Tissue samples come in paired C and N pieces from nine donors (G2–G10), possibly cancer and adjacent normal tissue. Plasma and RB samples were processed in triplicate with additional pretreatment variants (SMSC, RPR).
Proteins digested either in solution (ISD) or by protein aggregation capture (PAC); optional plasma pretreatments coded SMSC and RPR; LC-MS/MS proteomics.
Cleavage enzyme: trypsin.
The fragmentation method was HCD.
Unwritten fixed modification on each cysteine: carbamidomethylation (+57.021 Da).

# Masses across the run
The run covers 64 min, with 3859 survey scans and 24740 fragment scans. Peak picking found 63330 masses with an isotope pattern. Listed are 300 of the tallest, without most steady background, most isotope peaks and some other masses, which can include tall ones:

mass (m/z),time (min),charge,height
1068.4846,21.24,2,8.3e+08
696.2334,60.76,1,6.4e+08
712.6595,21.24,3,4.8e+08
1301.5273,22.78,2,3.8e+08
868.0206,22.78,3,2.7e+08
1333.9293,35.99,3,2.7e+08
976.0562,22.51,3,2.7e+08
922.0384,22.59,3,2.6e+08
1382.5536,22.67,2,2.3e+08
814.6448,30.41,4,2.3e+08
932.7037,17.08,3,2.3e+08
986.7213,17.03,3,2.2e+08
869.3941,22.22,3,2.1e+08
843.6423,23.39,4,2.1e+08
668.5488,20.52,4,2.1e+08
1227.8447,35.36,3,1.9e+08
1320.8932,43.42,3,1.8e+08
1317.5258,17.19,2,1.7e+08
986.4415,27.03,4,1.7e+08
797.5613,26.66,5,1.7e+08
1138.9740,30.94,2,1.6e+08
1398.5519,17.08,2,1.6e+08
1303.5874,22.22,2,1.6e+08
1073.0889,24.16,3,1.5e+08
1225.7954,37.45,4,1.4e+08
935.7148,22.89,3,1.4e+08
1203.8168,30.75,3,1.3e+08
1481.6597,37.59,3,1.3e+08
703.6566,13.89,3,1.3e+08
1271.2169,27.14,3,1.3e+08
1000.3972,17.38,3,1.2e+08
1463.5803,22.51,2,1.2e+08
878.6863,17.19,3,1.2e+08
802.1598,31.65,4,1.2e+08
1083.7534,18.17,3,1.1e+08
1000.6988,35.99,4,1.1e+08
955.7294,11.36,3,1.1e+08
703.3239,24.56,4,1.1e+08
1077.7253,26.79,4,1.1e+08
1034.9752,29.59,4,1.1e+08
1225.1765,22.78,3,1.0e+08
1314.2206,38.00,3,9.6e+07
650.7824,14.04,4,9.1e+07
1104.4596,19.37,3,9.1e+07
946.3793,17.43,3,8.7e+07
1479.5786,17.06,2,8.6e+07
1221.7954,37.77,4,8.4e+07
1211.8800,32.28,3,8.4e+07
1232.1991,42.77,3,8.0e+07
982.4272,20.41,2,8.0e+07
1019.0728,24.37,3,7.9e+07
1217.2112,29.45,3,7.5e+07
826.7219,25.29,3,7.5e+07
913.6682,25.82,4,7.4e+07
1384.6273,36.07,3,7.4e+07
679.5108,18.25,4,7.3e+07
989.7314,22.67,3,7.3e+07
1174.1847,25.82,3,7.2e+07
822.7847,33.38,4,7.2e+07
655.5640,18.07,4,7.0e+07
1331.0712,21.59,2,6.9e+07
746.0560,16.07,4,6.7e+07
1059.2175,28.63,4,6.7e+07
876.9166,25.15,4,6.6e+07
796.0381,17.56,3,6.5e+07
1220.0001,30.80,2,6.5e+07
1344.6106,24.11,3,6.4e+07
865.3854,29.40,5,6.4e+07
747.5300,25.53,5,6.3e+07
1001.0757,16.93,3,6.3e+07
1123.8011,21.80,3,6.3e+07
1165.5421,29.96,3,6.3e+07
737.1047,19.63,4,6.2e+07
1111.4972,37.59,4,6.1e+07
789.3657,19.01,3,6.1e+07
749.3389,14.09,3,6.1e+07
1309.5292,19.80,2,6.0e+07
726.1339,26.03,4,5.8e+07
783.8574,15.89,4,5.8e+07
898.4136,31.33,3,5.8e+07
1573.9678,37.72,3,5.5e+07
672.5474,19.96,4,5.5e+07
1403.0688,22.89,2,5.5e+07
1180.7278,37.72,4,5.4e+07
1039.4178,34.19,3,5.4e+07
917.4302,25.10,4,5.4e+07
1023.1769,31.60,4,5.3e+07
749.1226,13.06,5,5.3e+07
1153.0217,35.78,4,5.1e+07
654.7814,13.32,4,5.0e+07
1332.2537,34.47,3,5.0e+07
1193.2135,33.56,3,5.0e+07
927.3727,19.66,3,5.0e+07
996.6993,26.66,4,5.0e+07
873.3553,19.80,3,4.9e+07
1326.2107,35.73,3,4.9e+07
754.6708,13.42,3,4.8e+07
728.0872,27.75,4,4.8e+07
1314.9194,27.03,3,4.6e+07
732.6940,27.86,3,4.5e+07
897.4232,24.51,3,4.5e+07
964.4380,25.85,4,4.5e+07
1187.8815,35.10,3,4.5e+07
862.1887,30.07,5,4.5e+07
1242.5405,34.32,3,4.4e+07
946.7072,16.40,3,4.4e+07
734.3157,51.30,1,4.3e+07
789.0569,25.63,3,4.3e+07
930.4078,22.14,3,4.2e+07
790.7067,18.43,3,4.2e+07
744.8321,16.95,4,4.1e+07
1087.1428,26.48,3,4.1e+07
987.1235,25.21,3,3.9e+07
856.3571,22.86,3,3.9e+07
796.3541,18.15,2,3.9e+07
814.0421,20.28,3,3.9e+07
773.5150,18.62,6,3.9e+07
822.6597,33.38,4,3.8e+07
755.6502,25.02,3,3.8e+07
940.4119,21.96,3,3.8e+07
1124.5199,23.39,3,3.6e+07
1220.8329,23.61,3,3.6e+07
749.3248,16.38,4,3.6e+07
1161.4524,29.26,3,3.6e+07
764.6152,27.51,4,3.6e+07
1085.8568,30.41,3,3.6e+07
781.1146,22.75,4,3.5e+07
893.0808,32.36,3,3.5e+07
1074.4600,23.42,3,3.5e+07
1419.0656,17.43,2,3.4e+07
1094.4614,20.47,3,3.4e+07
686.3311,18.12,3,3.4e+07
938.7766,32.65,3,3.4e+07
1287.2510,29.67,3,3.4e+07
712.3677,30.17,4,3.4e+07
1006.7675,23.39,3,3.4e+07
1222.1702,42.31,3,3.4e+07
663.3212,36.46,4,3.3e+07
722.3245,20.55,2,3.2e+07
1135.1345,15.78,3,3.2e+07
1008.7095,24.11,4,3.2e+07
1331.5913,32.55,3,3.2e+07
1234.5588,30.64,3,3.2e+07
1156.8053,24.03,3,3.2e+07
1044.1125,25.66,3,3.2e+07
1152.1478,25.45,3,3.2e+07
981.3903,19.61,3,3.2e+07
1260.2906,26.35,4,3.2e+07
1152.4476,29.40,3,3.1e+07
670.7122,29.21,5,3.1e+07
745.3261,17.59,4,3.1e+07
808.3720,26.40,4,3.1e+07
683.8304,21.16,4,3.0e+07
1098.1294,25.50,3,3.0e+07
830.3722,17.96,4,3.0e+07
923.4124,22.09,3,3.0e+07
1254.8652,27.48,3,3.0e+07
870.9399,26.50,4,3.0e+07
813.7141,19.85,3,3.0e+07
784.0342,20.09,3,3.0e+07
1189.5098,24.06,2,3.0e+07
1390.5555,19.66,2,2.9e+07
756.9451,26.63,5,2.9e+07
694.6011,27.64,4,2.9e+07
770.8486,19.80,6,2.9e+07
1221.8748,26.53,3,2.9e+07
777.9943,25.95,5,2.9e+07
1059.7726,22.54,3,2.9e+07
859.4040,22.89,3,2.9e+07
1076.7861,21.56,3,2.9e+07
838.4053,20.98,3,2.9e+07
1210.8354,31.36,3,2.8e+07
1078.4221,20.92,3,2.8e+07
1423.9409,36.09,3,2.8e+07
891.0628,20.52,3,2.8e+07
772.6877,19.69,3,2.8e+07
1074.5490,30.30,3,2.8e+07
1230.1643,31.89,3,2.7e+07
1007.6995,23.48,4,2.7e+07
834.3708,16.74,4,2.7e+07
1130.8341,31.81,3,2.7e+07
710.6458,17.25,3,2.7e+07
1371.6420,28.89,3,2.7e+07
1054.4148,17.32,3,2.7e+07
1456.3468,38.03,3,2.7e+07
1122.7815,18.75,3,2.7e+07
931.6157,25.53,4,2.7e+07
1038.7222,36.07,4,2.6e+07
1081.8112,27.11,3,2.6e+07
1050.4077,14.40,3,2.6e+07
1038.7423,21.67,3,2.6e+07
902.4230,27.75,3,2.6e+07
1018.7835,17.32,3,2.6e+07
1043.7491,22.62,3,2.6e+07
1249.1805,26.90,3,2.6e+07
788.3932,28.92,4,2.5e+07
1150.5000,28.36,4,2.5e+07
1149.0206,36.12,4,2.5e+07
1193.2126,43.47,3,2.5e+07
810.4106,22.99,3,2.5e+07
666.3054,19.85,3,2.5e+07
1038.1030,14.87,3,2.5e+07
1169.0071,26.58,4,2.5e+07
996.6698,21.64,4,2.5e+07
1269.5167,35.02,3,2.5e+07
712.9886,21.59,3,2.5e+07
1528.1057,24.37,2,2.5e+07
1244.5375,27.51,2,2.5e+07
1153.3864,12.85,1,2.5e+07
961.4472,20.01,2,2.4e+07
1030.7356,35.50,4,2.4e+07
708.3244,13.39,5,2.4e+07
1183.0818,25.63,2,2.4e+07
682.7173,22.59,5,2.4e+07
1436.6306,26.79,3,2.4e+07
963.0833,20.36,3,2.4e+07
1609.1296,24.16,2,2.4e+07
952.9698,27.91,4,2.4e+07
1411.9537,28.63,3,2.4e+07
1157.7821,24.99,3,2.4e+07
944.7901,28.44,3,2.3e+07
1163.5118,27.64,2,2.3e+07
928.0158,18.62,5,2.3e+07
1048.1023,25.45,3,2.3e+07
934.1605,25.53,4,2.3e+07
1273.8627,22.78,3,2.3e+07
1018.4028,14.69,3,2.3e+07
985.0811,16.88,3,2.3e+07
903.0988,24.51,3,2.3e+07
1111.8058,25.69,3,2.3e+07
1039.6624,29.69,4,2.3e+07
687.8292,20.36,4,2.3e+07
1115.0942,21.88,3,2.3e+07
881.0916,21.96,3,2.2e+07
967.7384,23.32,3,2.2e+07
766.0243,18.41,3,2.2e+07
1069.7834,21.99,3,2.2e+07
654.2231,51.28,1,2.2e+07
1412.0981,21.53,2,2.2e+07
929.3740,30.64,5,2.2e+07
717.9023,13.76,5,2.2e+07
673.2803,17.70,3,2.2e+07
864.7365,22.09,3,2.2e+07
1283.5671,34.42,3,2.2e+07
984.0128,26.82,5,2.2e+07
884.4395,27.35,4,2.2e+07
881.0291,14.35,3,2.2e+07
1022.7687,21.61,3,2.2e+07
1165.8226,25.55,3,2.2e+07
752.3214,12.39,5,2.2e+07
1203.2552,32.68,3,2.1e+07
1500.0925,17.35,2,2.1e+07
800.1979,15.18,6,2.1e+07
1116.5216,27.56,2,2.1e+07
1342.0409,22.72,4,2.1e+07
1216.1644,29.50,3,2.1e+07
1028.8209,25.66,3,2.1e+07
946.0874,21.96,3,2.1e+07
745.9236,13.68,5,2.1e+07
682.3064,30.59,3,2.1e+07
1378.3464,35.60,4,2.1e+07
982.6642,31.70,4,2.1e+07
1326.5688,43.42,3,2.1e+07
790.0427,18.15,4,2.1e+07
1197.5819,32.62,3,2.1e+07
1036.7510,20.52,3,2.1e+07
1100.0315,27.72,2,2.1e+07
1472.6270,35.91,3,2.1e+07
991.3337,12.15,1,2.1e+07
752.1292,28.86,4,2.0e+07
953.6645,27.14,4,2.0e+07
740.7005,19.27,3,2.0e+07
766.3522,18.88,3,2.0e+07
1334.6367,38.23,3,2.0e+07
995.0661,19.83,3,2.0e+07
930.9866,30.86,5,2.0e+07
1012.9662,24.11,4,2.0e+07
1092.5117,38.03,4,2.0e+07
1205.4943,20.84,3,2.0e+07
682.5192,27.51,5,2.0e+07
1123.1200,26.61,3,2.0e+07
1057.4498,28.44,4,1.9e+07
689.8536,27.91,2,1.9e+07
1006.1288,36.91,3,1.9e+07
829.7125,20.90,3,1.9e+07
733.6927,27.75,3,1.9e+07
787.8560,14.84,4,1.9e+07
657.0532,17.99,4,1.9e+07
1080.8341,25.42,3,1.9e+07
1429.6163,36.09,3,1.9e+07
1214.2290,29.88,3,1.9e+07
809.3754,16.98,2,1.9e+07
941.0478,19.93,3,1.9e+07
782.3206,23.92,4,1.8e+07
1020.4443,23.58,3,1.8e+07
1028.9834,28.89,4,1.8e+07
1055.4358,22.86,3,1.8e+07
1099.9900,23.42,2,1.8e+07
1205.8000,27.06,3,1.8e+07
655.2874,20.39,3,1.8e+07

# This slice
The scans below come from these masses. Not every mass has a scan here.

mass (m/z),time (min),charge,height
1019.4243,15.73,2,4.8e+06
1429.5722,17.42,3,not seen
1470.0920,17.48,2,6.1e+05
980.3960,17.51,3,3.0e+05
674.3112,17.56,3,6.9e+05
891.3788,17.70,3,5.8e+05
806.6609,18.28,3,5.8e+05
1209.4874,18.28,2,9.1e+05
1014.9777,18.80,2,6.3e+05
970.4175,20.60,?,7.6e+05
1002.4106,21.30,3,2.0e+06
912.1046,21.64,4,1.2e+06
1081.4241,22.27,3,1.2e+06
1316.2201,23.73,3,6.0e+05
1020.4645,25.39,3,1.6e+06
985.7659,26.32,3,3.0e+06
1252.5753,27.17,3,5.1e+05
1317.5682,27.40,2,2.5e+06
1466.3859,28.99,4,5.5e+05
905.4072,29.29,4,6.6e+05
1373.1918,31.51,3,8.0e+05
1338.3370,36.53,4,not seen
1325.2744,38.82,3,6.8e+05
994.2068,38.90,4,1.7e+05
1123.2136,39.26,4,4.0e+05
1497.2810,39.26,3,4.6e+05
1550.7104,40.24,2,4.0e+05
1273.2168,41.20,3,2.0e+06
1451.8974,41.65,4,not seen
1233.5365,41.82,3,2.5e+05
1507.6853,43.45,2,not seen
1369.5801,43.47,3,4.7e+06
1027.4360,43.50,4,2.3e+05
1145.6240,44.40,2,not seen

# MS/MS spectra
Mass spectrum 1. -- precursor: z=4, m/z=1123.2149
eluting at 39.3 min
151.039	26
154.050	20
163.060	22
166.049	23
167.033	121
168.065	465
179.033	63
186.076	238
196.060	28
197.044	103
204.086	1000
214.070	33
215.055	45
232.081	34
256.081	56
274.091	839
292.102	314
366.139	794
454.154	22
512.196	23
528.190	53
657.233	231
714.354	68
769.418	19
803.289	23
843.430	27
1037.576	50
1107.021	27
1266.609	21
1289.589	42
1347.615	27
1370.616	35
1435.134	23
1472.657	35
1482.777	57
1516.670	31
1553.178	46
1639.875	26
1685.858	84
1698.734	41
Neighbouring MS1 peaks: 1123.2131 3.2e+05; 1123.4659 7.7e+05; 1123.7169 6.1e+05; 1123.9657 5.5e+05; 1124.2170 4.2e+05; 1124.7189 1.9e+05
Annotation: no assignments
Peptide call: no reliable match

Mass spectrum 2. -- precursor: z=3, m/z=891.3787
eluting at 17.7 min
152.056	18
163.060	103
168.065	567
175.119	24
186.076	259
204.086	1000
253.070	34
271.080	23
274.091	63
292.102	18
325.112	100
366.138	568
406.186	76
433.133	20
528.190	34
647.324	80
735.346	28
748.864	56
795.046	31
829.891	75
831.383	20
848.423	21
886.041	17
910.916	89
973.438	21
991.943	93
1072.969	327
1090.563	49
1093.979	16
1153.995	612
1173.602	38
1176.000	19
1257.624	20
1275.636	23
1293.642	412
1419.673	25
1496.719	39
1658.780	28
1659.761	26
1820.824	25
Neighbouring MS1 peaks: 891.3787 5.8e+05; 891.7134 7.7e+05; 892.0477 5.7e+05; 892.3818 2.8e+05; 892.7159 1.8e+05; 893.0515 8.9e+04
Annotation:
  175.119 y1
  406.186 y3
  735.346 y6
  848.423 y7
  168.065 oxonium HexNAc-2H2O
  186.076 oxonium HexNAc-H2O
  204.086 oxonium HexNAc
  366.138 oxonium HexHexNAc
  528.190 oxonium Hex2HexNAc
  647.324 Y1 2+
  748.864 Y2 2+
  829.891 Y3 2+
  910.916 Y4 2+
  991.943 Y5 2+
  1090.563 Y0
  1293.642 Y1
  1496.719 Y2
  1658.780 Y3
  1820.824 Y4
Peptide call: KNITLDCAR plus an N-glycan near 1582 Da; its composition is open
Probability: 90%
Close rivals: -

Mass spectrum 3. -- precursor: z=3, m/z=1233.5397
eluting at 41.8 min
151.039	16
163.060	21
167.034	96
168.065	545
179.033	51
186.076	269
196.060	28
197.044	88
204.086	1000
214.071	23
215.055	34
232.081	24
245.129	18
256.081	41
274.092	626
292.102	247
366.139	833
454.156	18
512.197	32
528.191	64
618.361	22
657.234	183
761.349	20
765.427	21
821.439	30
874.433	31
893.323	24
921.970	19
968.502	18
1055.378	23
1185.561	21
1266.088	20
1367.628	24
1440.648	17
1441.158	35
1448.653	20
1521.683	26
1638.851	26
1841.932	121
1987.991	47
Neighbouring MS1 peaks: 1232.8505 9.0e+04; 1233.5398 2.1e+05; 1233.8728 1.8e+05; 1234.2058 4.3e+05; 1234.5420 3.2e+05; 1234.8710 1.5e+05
Annotation:
  618.361 y5
  765.427 y6
  761.349 b7
  874.433 b8
  168.065 oxonium HexNAc-2H2O
  186.076 oxonium HexNAc-H2O
  204.086 oxonium HexNAc
  274.092 oxonium NeuAc-H2O
  292.102 oxonium NeuAc
  366.139 oxonium HexHexNAc
  512.197 oxonium HexHexNAcFuc
  528.191 oxonium Hex2HexNAc
  657.234 oxonium HexHexNAcNeuAc
  1266.088 Y5 2+
  1638.851 Y0
  1841.932 Y1
  1987.991 Y1+Fuc
  245.129 internal FP
Peptide call: MTQESALIFPFLN[+2059.7349]K
Probability: 90%
Close rivals: -

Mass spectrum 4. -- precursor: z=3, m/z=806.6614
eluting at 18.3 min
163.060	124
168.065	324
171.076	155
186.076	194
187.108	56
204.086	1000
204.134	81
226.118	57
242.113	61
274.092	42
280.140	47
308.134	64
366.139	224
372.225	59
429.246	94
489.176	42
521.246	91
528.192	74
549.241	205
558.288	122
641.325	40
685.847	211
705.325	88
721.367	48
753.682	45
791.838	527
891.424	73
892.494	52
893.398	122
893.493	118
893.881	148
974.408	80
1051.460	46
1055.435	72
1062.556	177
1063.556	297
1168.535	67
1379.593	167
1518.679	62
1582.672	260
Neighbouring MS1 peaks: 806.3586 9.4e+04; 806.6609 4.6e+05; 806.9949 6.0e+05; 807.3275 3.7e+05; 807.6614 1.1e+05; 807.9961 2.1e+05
Annotation:
  558.288 y5
  705.325 y6
  891.424 y8
  1051.460 y9
  489.176 b4
  641.325 y6-CH4SO
  187.108 a2
  168.065 oxonium HexNAc-2H2O
  186.076 oxonium HexNAc-H2O
  204.086 oxonium HexNAc
  366.139 oxonium HexHexNAc
  528.192 oxonium Hex2HexNAc
  791.838 Y1 2+
  974.408 Y3 2+
  1055.435 Y4 2+
  1379.593 Y0
  1582.672 Y1
  226.118 internal PQ
Peptide call: DVNCSVM[+15.9949]GPQEK plus an N-glycan near 1038 Da; its composition is open
Probability: 90%
Close rivals: -

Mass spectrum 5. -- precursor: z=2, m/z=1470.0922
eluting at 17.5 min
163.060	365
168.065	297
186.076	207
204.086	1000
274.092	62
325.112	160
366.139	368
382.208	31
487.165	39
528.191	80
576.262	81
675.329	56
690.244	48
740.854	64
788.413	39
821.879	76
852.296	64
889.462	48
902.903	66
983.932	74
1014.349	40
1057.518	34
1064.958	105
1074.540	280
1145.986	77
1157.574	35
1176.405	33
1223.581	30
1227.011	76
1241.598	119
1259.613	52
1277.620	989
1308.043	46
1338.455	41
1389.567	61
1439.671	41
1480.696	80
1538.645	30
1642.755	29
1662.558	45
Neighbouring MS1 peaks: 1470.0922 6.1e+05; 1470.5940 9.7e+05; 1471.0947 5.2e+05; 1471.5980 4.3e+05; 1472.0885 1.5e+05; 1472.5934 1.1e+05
Annotation:
  576.262 y5
  675.329 y6
  788.413 y7
  889.462 y8
  382.208 b4-H2O
  168.065 oxonium HexNAc-2H2O
  186.076 oxonium HexNAc-H2O
  204.086 oxonium HexNAc
  366.139 oxonium HexHexNAc
  528.191 oxonium Hex2HexNAc
  740.854 Y2 2+
  821.879 Y3 2+
  902.903 Y4 2+
  983.932 Y5 2+
  1074.540 Y0
  1277.620 Y1
  1480.696 Y2
  1642.755 Y3
Peptide call: NATLVNEADK plus an N-glycan near 1865 Da; its composition is open
Probability: 90%
Close rivals: -

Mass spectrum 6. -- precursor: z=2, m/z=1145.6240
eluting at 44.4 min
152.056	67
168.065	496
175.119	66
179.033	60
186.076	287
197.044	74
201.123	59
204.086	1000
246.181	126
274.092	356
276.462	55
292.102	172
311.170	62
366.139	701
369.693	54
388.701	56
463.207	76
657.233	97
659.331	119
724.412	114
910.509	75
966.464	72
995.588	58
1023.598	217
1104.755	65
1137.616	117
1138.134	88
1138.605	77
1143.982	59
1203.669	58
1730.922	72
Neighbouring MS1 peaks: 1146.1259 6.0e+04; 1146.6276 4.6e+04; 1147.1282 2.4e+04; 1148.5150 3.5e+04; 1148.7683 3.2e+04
Annotation: no assignments
Peptide call: no confident match

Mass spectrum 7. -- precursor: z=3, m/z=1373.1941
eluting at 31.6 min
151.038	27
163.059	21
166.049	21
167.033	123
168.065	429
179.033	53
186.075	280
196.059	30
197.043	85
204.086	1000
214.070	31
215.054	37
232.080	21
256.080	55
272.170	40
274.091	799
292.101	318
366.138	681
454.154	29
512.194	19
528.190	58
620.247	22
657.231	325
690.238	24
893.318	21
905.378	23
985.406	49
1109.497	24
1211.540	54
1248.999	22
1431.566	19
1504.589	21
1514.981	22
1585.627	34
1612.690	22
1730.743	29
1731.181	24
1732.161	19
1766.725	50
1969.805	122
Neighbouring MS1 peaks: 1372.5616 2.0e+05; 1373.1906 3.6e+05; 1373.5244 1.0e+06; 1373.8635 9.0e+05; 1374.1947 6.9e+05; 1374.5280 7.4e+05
Annotation: no assignments
Peptide call: unknown

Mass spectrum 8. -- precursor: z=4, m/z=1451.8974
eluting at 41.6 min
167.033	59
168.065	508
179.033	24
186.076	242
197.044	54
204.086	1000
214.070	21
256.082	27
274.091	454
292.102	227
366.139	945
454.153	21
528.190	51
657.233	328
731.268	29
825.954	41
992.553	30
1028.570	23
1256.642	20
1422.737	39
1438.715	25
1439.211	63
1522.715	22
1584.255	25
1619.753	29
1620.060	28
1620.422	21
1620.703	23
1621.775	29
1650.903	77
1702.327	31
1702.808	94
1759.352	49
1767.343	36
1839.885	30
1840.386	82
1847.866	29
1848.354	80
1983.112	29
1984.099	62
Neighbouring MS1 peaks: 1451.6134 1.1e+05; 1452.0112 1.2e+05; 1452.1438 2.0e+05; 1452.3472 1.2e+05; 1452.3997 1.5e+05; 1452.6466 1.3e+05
Annotation: no assignments
Peptide call: unknown

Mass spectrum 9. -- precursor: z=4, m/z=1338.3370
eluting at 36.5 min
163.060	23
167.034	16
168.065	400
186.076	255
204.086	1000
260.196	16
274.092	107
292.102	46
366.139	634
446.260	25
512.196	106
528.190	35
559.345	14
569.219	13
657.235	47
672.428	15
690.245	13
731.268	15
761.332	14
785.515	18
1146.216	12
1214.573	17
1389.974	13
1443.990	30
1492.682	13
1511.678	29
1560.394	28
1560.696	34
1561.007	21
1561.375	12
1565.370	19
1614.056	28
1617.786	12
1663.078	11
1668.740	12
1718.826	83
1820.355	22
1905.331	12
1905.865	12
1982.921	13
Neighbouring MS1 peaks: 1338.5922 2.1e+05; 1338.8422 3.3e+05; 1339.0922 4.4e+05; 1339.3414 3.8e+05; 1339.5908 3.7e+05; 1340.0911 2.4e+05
Annotation: no assignments
Peptide call: unassigned

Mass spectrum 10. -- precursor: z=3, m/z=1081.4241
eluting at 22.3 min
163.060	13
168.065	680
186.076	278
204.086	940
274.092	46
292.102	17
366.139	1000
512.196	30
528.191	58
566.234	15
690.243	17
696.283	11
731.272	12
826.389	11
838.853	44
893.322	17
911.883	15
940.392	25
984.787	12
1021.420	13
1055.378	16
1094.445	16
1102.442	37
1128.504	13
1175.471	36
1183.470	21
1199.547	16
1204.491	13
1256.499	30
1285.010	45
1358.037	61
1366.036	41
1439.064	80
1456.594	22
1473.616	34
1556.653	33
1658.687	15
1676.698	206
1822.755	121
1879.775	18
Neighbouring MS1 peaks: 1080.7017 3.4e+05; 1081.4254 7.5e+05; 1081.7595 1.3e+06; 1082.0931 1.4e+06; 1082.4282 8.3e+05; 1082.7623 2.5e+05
Annotation:
  566.234 y5
  826.389 y7
  1128.504 y10
  1199.547 y11
  168.065 oxonium HexNAc-2H2O
  186.076 oxonium HexNAc-H2O
  204.086 oxonium HexNAc
  366.139 oxonium HexHexNAc
  512.196 oxonium HexHexNAcFuc
  528.191 oxonium Hex2HexNAc
  838.853 Y1 2+
  911.883 Y1+Fuc 2+
  940.392 Y2 2+
  1021.420 Y3 2+
  1102.442 Y4 2+
  1183.470 Y5 2+
  1473.616 Y0
  1676.698 Y1
  1822.755 Y1+Fuc
  1879.775 Y2
Peptide call: CNASSQFLCSSGR with an N-glycan of about 1769 Da, composition not settled
Probability: 90%
Close rivals: -

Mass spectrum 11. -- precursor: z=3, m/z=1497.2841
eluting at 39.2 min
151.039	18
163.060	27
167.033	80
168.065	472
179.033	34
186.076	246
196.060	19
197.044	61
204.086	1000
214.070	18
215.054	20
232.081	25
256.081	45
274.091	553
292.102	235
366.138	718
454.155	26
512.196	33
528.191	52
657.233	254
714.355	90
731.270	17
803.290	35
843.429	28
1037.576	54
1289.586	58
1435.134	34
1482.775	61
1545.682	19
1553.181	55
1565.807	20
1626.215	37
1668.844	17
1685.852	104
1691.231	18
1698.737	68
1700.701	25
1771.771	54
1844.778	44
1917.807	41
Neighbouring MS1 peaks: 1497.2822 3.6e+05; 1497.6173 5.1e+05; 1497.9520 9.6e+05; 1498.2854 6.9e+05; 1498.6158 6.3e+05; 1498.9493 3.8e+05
Annotation: no assignments
Peptide call: no reliable match

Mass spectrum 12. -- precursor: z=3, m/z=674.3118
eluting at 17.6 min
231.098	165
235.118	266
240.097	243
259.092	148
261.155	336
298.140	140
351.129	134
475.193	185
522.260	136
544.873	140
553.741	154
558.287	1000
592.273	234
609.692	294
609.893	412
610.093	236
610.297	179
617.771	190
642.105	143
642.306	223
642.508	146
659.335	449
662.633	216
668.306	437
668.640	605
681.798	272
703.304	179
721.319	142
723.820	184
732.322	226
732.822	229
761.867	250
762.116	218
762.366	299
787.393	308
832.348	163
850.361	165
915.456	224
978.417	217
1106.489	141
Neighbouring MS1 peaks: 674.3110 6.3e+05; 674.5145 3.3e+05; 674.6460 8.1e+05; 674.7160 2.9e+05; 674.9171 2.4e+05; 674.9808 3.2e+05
Annotation:
  261.155 y2
  558.287 y5
  659.335 y6
  787.393 y7
  915.456 y8
  522.260 y9 2+
  259.092 b2
  592.273 b5
  721.319 b6
  850.361 b7
  978.417 b8
  1106.489 b9
  553.741 b9 2+
  617.771 b10 2+
  681.798 b11 2+
  732.322 b12 2+
  642.306 y6-NH3
  475.193 b4-H2O
  703.304 b6-H2O
  832.348 b7-H2O
  723.820 b12-NH3 2+
  231.098 a2
  668.306 prec-H2O 3+
  668.640 prec-NH3 3+
  235.118 internal PH
  298.140 internal PAE
  732.822 b12 2+ 13C
Peptide call: EEPHVEEQQQQTPAENK
Probability: 99%
Close rivals: -

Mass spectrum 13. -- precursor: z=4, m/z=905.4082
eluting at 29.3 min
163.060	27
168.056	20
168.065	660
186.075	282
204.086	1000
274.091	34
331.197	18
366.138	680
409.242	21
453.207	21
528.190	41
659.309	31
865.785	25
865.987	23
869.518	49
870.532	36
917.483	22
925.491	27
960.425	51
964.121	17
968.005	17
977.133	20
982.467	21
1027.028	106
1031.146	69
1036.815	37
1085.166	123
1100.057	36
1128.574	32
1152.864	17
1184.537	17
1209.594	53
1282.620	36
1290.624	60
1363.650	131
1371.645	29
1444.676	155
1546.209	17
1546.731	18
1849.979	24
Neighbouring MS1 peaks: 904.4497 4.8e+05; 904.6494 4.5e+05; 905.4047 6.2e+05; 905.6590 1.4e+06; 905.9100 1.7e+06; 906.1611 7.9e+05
Annotation:
  409.242 y3
  869.518 y7
  453.207 b4
  168.065 oxonium HexNAc-2H2O
  186.075 oxonium HexNAc-H2O
  204.086 oxonium HexNAc
  366.138 oxonium HexHexNAc
  528.190 oxonium Hex2HexNAc
  925.491 Y0 2+
  1027.028 Y1 2+
  1100.057 Y1+Fuc 2+
  1128.574 Y2 2+
  1209.594 Y3 2+
  1290.624 Y4 2+
  1371.645 Y5 2+
  1849.979 Y0
Peptide call: LSHDANETLPLHLYVK, glycosylated (about 1769 Da of glycan, composition uncertain)
Probability: 90%
Close rivals: -

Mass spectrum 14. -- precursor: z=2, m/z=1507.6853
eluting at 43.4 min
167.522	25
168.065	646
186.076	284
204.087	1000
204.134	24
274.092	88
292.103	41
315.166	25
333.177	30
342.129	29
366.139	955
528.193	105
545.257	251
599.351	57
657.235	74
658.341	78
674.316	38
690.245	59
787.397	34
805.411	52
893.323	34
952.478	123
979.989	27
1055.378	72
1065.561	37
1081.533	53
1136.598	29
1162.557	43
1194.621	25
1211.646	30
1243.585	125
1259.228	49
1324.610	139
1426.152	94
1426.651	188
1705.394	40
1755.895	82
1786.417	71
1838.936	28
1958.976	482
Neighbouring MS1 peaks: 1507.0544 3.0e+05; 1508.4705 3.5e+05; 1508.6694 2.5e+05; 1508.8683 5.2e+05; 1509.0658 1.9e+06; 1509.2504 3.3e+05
Annotation:
  204.134 y2
  333.177 y3
  545.257 y5
  658.341 y6
  805.411 y7
  952.478 y8
  1065.561 y9
  1136.598 y10
  1211.646 b11
  315.166 y3-H2O
  674.316 b7-NH3
  787.397 b8-NH3
  1081.533 b10-NH3
  1194.621 b11-NH3
  168.065 oxonium HexNAc-2H2O
  186.076 oxonium HexNAc-H2O
  204.087 oxonium HexNAc
  366.139 oxonium HexHexNAc
  528.193 oxonium Hex2HexNAc
  979.989 Y1 2+
  1162.557 Y3 2+
  1243.585 Y4 2+
  1324.610 Y5 2+
  1755.895 Y0
  1958.976 Y1
  342.129 internal PDE
Peptide call: YLGNATAIFFLPDEGK with an N-glycan of about 1257 Da, composition not settled, taking the precursor as the M+1 isotope peak
Probability: 90%
Close rivals: -

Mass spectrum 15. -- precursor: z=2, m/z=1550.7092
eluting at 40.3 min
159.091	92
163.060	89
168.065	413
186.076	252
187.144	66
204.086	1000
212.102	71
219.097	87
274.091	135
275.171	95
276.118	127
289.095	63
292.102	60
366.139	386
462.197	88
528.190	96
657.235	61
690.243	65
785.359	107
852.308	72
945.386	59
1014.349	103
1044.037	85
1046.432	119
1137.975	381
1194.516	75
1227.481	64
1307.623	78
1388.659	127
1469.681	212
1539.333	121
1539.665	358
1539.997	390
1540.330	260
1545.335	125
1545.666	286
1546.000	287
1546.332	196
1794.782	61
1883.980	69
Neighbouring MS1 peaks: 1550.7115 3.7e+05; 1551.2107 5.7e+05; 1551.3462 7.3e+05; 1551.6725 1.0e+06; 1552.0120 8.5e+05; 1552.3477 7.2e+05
Annotation: no assignments
Peptide call: unassigned

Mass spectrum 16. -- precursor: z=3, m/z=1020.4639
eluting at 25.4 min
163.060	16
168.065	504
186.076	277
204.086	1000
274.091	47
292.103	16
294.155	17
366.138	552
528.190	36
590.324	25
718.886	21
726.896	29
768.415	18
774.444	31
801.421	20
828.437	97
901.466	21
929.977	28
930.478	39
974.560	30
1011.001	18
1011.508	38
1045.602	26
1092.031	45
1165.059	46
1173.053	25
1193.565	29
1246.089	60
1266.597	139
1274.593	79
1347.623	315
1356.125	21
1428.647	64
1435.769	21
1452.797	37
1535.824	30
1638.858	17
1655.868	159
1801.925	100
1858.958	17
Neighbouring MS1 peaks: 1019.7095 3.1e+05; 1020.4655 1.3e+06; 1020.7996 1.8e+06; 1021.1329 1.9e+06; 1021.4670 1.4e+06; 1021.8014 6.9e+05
Annotation:
  590.324 y6
  774.444 y8
  974.560 y10
  1045.602 y11
  294.155 b3
  168.065 oxonium HexNAc-2H2O
  186.076 oxonium HexNAc-H2O
  204.086 oxonium HexNAc
  366.138 oxonium HexHexNAc
  528.190 oxonium Hex2HexNAc
  726.896 Y0 2+
  828.437 Y1 2+
  901.466 Y1+Fuc 2+
  929.977 Y2 2+
  1011.001 Y3 2+
  1092.031 Y4 2+
  1173.053 Y5 2+
  1452.797 Y0
  1655.868 Y1
  1801.925 Y1+Fuc
  1858.958 Y2
  930.478 Y2 2+ 13C
  1011.508 Y3 2+ 13C
Peptide call: GVHNASLALSASIGR carrying about 1607 Da of N-glycan of unsettled composition
Probability: 90%
Close rivals: -

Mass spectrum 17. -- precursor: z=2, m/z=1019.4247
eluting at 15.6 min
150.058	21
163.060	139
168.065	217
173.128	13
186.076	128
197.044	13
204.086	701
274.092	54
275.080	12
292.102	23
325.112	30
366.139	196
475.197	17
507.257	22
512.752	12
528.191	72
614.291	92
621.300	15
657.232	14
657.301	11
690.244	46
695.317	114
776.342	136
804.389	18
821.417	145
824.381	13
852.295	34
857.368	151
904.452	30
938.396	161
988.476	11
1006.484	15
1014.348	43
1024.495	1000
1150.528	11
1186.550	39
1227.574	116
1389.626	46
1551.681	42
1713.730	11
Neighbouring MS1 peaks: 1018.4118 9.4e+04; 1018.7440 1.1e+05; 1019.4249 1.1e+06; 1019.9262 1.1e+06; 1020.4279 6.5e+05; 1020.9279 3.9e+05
Annotation:
  507.257 y4
  621.300 y5
  475.197 b4
  657.301 b6-H2O
  173.128 a2
  168.065 oxonium HexNAc-2H2O
  186.076 oxonium HexNAc-H2O
  204.086 oxonium HexNAc
  366.139 oxonium HexHexNAc
  512.752 Y1 2+
  528.191 oxonium Hex2HexNAc
  614.291 Y2 2+
  695.317 Y3 2+
  776.342 Y4 2+
  821.417 Y0
  857.368 Y5 2+
  1024.495 Y1
  1227.574 Y2
  1389.626 Y3
  1551.681 Y4
  1713.730 Y5
  275.080 internal NC
Peptide call: SLNCTVK with an N-glycan of about 1216 Da, composition not settled
Probability: 90%
Close rivals: -

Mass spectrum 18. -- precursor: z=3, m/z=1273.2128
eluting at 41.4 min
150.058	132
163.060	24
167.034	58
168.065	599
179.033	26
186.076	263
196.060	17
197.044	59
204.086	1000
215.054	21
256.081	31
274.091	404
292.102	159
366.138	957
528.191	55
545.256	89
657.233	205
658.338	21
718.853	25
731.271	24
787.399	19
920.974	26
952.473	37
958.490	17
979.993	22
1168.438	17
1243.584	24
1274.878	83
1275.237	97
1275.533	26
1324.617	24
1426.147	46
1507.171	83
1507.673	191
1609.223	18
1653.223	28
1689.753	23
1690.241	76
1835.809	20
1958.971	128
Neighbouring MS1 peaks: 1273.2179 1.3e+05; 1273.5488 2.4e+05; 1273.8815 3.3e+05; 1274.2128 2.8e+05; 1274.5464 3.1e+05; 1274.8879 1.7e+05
Annotation:
  545.256 y5
  658.338 y6
  952.473 y8
  787.399 b8-NH3
  168.065 oxonium HexNAc-2H2O
  186.076 oxonium HexNAc-H2O
  204.086 oxonium HexNAc
  274.091 oxonium NeuAc-H2O
  292.102 oxonium NeuAc
  366.138 oxonium HexHexNAc
  528.191 oxonium Hex2HexNAc
  657.233 oxonium HexHexNAcNeuAc
  979.993 Y1 2+
  1243.584 Y4 2+
  1324.617 Y5 2+
  1958.971 Y1
Peptide call: YLGN[+2059.7349]ATAIFFLPDEGK isolated at M+2
Probability: 90%
Close rivals: -

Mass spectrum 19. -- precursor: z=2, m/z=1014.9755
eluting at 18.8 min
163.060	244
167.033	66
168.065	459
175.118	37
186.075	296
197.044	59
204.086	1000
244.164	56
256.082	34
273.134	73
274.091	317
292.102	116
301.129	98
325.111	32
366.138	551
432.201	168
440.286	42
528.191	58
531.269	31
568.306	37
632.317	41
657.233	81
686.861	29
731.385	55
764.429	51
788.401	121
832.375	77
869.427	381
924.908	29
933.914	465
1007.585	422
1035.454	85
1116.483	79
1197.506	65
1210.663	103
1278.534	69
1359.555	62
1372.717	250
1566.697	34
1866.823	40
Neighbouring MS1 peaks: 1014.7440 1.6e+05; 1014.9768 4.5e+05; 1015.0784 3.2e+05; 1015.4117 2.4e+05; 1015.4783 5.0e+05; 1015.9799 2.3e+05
Annotation: no assignments
Peptide call: unknown

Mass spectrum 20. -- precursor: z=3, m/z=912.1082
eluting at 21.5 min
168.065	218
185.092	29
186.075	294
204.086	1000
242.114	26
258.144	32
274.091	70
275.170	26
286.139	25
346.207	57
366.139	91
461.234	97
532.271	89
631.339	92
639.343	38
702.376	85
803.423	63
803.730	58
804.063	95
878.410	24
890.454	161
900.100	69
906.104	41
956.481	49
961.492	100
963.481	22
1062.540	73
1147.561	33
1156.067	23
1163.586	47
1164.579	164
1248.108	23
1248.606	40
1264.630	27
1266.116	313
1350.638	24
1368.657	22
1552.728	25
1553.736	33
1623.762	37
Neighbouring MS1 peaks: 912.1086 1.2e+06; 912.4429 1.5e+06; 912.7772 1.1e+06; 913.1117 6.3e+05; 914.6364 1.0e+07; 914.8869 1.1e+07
Annotation: no assignments
Peptide call: none found

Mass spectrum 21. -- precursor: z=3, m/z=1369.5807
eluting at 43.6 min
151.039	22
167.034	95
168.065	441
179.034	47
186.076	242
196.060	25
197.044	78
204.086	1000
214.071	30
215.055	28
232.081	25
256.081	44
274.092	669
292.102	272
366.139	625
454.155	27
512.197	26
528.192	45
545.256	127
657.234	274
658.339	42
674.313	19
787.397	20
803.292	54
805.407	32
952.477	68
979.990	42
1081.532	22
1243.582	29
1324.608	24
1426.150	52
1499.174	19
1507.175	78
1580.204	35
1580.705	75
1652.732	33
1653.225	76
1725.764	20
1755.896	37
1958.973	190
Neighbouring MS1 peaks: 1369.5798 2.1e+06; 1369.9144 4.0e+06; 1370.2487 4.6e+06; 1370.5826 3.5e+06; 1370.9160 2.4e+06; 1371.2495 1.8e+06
Annotation:
  545.256 y5
  658.339 y6
  805.407 y7
  952.477 y8
  674.313 b7-NH3
  787.397 b8-NH3
  1081.532 b10-NH3
  168.065 oxonium HexNAc-2H2O
  186.076 oxonium HexNAc-H2O
  204.086 oxonium HexNAc
  274.092 oxonium NeuAc-H2O
  292.102 oxonium NeuAc
  366.139 oxonium HexHexNAc
  512.197 oxonium HexHexNAcFuc
  528.192 oxonium Hex2HexNAc
  657.234 oxonium HexHexNAcNeuAc
  979.990 Y1 2+
  1243.582 Y4 2+
  1324.608 Y5 2+
  1755.896 Y0
  1958.973 Y1
Peptide call: YLGN[+2350.8304]ATAIFFLPDEGK
Probability: 90%
Close rivals: -

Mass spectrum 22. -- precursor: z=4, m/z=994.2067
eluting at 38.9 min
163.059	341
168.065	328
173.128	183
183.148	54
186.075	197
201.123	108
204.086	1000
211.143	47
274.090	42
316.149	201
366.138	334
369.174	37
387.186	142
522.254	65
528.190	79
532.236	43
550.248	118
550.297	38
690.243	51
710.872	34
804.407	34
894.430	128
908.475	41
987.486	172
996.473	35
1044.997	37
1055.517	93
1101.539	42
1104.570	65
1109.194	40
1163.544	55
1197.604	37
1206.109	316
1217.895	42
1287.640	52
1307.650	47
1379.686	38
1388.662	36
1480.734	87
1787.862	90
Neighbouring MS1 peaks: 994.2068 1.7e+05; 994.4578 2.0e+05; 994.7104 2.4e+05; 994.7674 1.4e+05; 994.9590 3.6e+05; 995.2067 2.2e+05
Annotation:
  550.297 y4
  201.123 b2
  316.149 b3
  387.186 b4
  550.248 b5
  369.174 b4-H2O
  532.236 b5-H2O
  173.128 a2
  522.254 a5
  168.065 oxonium HexNAc-2H2O
  186.075 oxonium HexNAc-H2O
  204.086 oxonium HexNAc
  366.138 oxonium HexHexNAc
  528.190 oxonium Hex2HexNAc
  987.486 Y1 3+
  1109.194 Y3 3+
  1480.734 Y1 2+
  183.148 internal PI-CO
  211.143 internal PI
Peptide call: SLDAYPILNQAQALENHTEVQFQK, glycosylated (about 1216 Da of glycan, composition uncertain)
Probability: 90%
Close rivals: -

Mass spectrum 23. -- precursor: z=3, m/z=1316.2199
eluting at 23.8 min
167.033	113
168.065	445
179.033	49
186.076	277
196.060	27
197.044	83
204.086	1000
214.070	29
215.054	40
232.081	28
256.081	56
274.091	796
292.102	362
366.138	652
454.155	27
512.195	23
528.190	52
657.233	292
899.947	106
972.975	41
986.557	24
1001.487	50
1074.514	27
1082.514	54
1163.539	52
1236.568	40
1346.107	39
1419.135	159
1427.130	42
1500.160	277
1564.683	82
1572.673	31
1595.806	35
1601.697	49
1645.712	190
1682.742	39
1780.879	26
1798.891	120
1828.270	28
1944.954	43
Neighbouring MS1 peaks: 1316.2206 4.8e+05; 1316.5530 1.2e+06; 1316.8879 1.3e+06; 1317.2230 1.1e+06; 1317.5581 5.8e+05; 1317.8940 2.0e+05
Annotation: no assignments
Peptide call: unidentified

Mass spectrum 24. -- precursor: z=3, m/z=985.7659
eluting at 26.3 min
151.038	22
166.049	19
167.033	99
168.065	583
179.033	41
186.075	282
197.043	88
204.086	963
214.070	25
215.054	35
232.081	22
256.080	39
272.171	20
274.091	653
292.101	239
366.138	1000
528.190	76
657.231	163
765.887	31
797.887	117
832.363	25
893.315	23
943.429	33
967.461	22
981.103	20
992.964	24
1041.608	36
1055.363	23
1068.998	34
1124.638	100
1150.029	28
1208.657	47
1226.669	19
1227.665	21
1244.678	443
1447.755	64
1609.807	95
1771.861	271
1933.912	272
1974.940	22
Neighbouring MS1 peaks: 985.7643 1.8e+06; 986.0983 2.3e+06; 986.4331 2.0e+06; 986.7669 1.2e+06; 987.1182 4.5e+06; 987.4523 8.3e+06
Annotation: no assignments
Peptide call: unidentified

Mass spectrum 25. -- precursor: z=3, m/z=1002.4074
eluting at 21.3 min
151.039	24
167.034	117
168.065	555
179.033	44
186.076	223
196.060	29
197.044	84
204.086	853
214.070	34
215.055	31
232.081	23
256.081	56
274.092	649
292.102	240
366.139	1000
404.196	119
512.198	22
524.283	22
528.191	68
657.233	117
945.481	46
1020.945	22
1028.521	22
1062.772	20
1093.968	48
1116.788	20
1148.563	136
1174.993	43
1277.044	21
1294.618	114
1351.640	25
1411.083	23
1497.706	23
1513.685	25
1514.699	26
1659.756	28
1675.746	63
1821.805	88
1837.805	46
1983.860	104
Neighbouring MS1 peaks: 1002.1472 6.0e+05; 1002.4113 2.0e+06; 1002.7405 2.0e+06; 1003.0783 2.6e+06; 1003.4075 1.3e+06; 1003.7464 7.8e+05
Annotation: no assignments
Peptide call: unknown

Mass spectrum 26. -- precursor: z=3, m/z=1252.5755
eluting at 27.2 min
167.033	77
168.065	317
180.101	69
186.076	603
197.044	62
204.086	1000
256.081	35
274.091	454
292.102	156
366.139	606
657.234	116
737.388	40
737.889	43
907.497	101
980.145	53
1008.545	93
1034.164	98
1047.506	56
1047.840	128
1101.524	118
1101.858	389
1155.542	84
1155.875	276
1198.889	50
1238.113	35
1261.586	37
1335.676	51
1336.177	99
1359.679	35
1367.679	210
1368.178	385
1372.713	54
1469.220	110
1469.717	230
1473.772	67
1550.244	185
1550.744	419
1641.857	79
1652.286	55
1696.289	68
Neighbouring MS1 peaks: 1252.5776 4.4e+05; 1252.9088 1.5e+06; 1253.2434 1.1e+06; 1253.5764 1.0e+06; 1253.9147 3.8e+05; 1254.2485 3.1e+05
Annotation: no assignments
Peptide call: no confident match

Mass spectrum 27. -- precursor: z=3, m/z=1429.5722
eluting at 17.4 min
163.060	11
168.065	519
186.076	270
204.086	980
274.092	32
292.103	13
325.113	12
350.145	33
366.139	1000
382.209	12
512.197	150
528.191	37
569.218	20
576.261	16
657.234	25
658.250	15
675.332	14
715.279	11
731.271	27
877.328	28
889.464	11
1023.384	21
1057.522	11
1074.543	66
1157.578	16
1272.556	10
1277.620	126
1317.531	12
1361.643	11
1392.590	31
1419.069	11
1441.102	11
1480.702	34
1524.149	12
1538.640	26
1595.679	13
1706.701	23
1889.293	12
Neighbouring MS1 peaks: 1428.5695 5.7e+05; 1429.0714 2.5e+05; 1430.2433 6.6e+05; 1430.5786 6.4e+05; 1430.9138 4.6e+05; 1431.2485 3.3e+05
Annotation:
  576.261 y5
  675.332 y6
  889.464 y8
  382.209 b4-H2O
  168.065 oxonium HexNAc-2H2O
  186.076 oxonium HexNAc-H2O
  204.086 oxonium HexNAc
  274.092 oxonium NeuAc-H2O
  292.103 oxonium NeuAc
  366.139 oxonium HexHexNAc
  512.197 oxonium HexHexNAcFuc
  528.191 oxonium Hex2HexNAc
  657.234 oxonium HexHexNAcNeuAc
  1074.543 Y0
  1277.620 Y1
  1480.702 Y2
Peptide call: N[+3210.1373]ATLVNEADK isolated at M+2
Probability: 90%
Close rivals: -

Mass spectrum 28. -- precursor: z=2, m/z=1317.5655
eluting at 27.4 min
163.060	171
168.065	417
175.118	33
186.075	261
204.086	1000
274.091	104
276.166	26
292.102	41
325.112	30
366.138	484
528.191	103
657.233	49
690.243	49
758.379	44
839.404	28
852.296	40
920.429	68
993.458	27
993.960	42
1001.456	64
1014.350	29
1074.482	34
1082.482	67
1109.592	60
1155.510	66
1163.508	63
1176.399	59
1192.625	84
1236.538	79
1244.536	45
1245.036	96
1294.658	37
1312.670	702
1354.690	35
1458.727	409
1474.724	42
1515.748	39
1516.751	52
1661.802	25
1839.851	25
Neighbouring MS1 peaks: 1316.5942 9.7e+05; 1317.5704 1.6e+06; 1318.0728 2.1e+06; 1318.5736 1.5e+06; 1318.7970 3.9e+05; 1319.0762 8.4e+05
Annotation:
  175.118 y1
  276.166 y2
  168.065 oxonium HexNAc-2H2O
  186.075 oxonium HexNAc-H2O
  204.086 oxonium HexNAc
  366.138 oxonium HexHexNAc
  528.191 oxonium Hex2HexNAc
  758.379 Y2 2+
  839.404 Y3 2+
  920.429 Y4 2+
  1001.456 Y5 2+
  1109.592 Y0
  1312.670 Y1
  1458.727 Y1+Fuc
  1515.748 Y2
  1661.802 Y2+Fuc
  1839.851 Y4
  1516.751 Y2 13C
Peptide call: GSLSYLNVTR plus an N-glycan near 1525 Da; its composition is open
Probability: 90%
Close rivals: -

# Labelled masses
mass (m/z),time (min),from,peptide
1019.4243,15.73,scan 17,"SLNCTVK with an N-glycan of about 1216 Da, composition not settled"
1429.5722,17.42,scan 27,N[+3210.1373]ATLVNEADK isolated at M+2
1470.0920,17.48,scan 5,"NATLVNEADK, glycosylated (about 1865 Da of glycan, composition uncertain)"
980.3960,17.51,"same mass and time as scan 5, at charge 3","NATLVNEADK with an N-glycan of about 1865 Da, composition not settled"
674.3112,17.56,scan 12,EEPHVEEQQQQTPAENK
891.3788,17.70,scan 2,KNITLDCAR plus an N-glycan near 1582 Da; its composition is open
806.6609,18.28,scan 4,"DVNCSVM[+15.9949]GPQEK, glycosylated (about 1038 Da of glycan, composition uncertain)"
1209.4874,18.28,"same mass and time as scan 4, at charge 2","DVNCSVM[+15.9949]GPQEK with an N-glycan of about 1038 Da, composition not settled"
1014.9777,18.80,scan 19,unlabelled
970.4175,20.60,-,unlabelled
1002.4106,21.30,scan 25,unlabelled
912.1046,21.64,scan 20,unlabelled
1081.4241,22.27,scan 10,"CNASSQFLCSSGR, glycosylated (about 1769 Da of glycan, composition uncertain)"
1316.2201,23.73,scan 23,unlabelled
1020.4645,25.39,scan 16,"GVHNASLALSASIGR, glycosylated (about 1607 Da of glycan, composition uncertain)"
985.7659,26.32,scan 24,unlabelled
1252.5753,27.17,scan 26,unlabelled
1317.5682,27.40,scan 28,"GSLSYLNVTR, glycosylated (about 1525 Da of glycan, composition uncertain)"
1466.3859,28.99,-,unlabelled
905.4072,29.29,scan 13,LSHDANETLPLHLYVK plus an N-glycan near 1769 Da; its composition is open
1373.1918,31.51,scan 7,unlabelled
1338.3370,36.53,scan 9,unlabelled
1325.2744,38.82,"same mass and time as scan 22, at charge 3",SLDAYPILNQAQALENHTEVQFQK carrying about 1216 Da of N-glycan of unsettled composition
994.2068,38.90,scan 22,SLDAYPILNQAQALENHTEVQFQK plus an N-glycan near 1216 Da; its composition is open
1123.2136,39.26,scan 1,unlabelled
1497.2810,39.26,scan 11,unlabelled
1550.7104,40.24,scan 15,unlabelled
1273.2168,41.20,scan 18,YLGN[+2059.7349]ATAIFFLPDEGK isolated at M+2
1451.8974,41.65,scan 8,unlabelled
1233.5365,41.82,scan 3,MTQESALIFPFLN[+2059.7349]K
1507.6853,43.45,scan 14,"YLGNATAIFFLPDEGK, glycosylated (about 1257 Da of glycan, composition uncertain), taking the precursor as the M+1 isotope peak"
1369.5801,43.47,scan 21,YLGN[+2350.8304]ATAIFFLPDEGK
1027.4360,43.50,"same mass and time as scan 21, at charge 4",YLGN[+2350.8304]ATAIFFLPDEGK
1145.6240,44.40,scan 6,unlabelled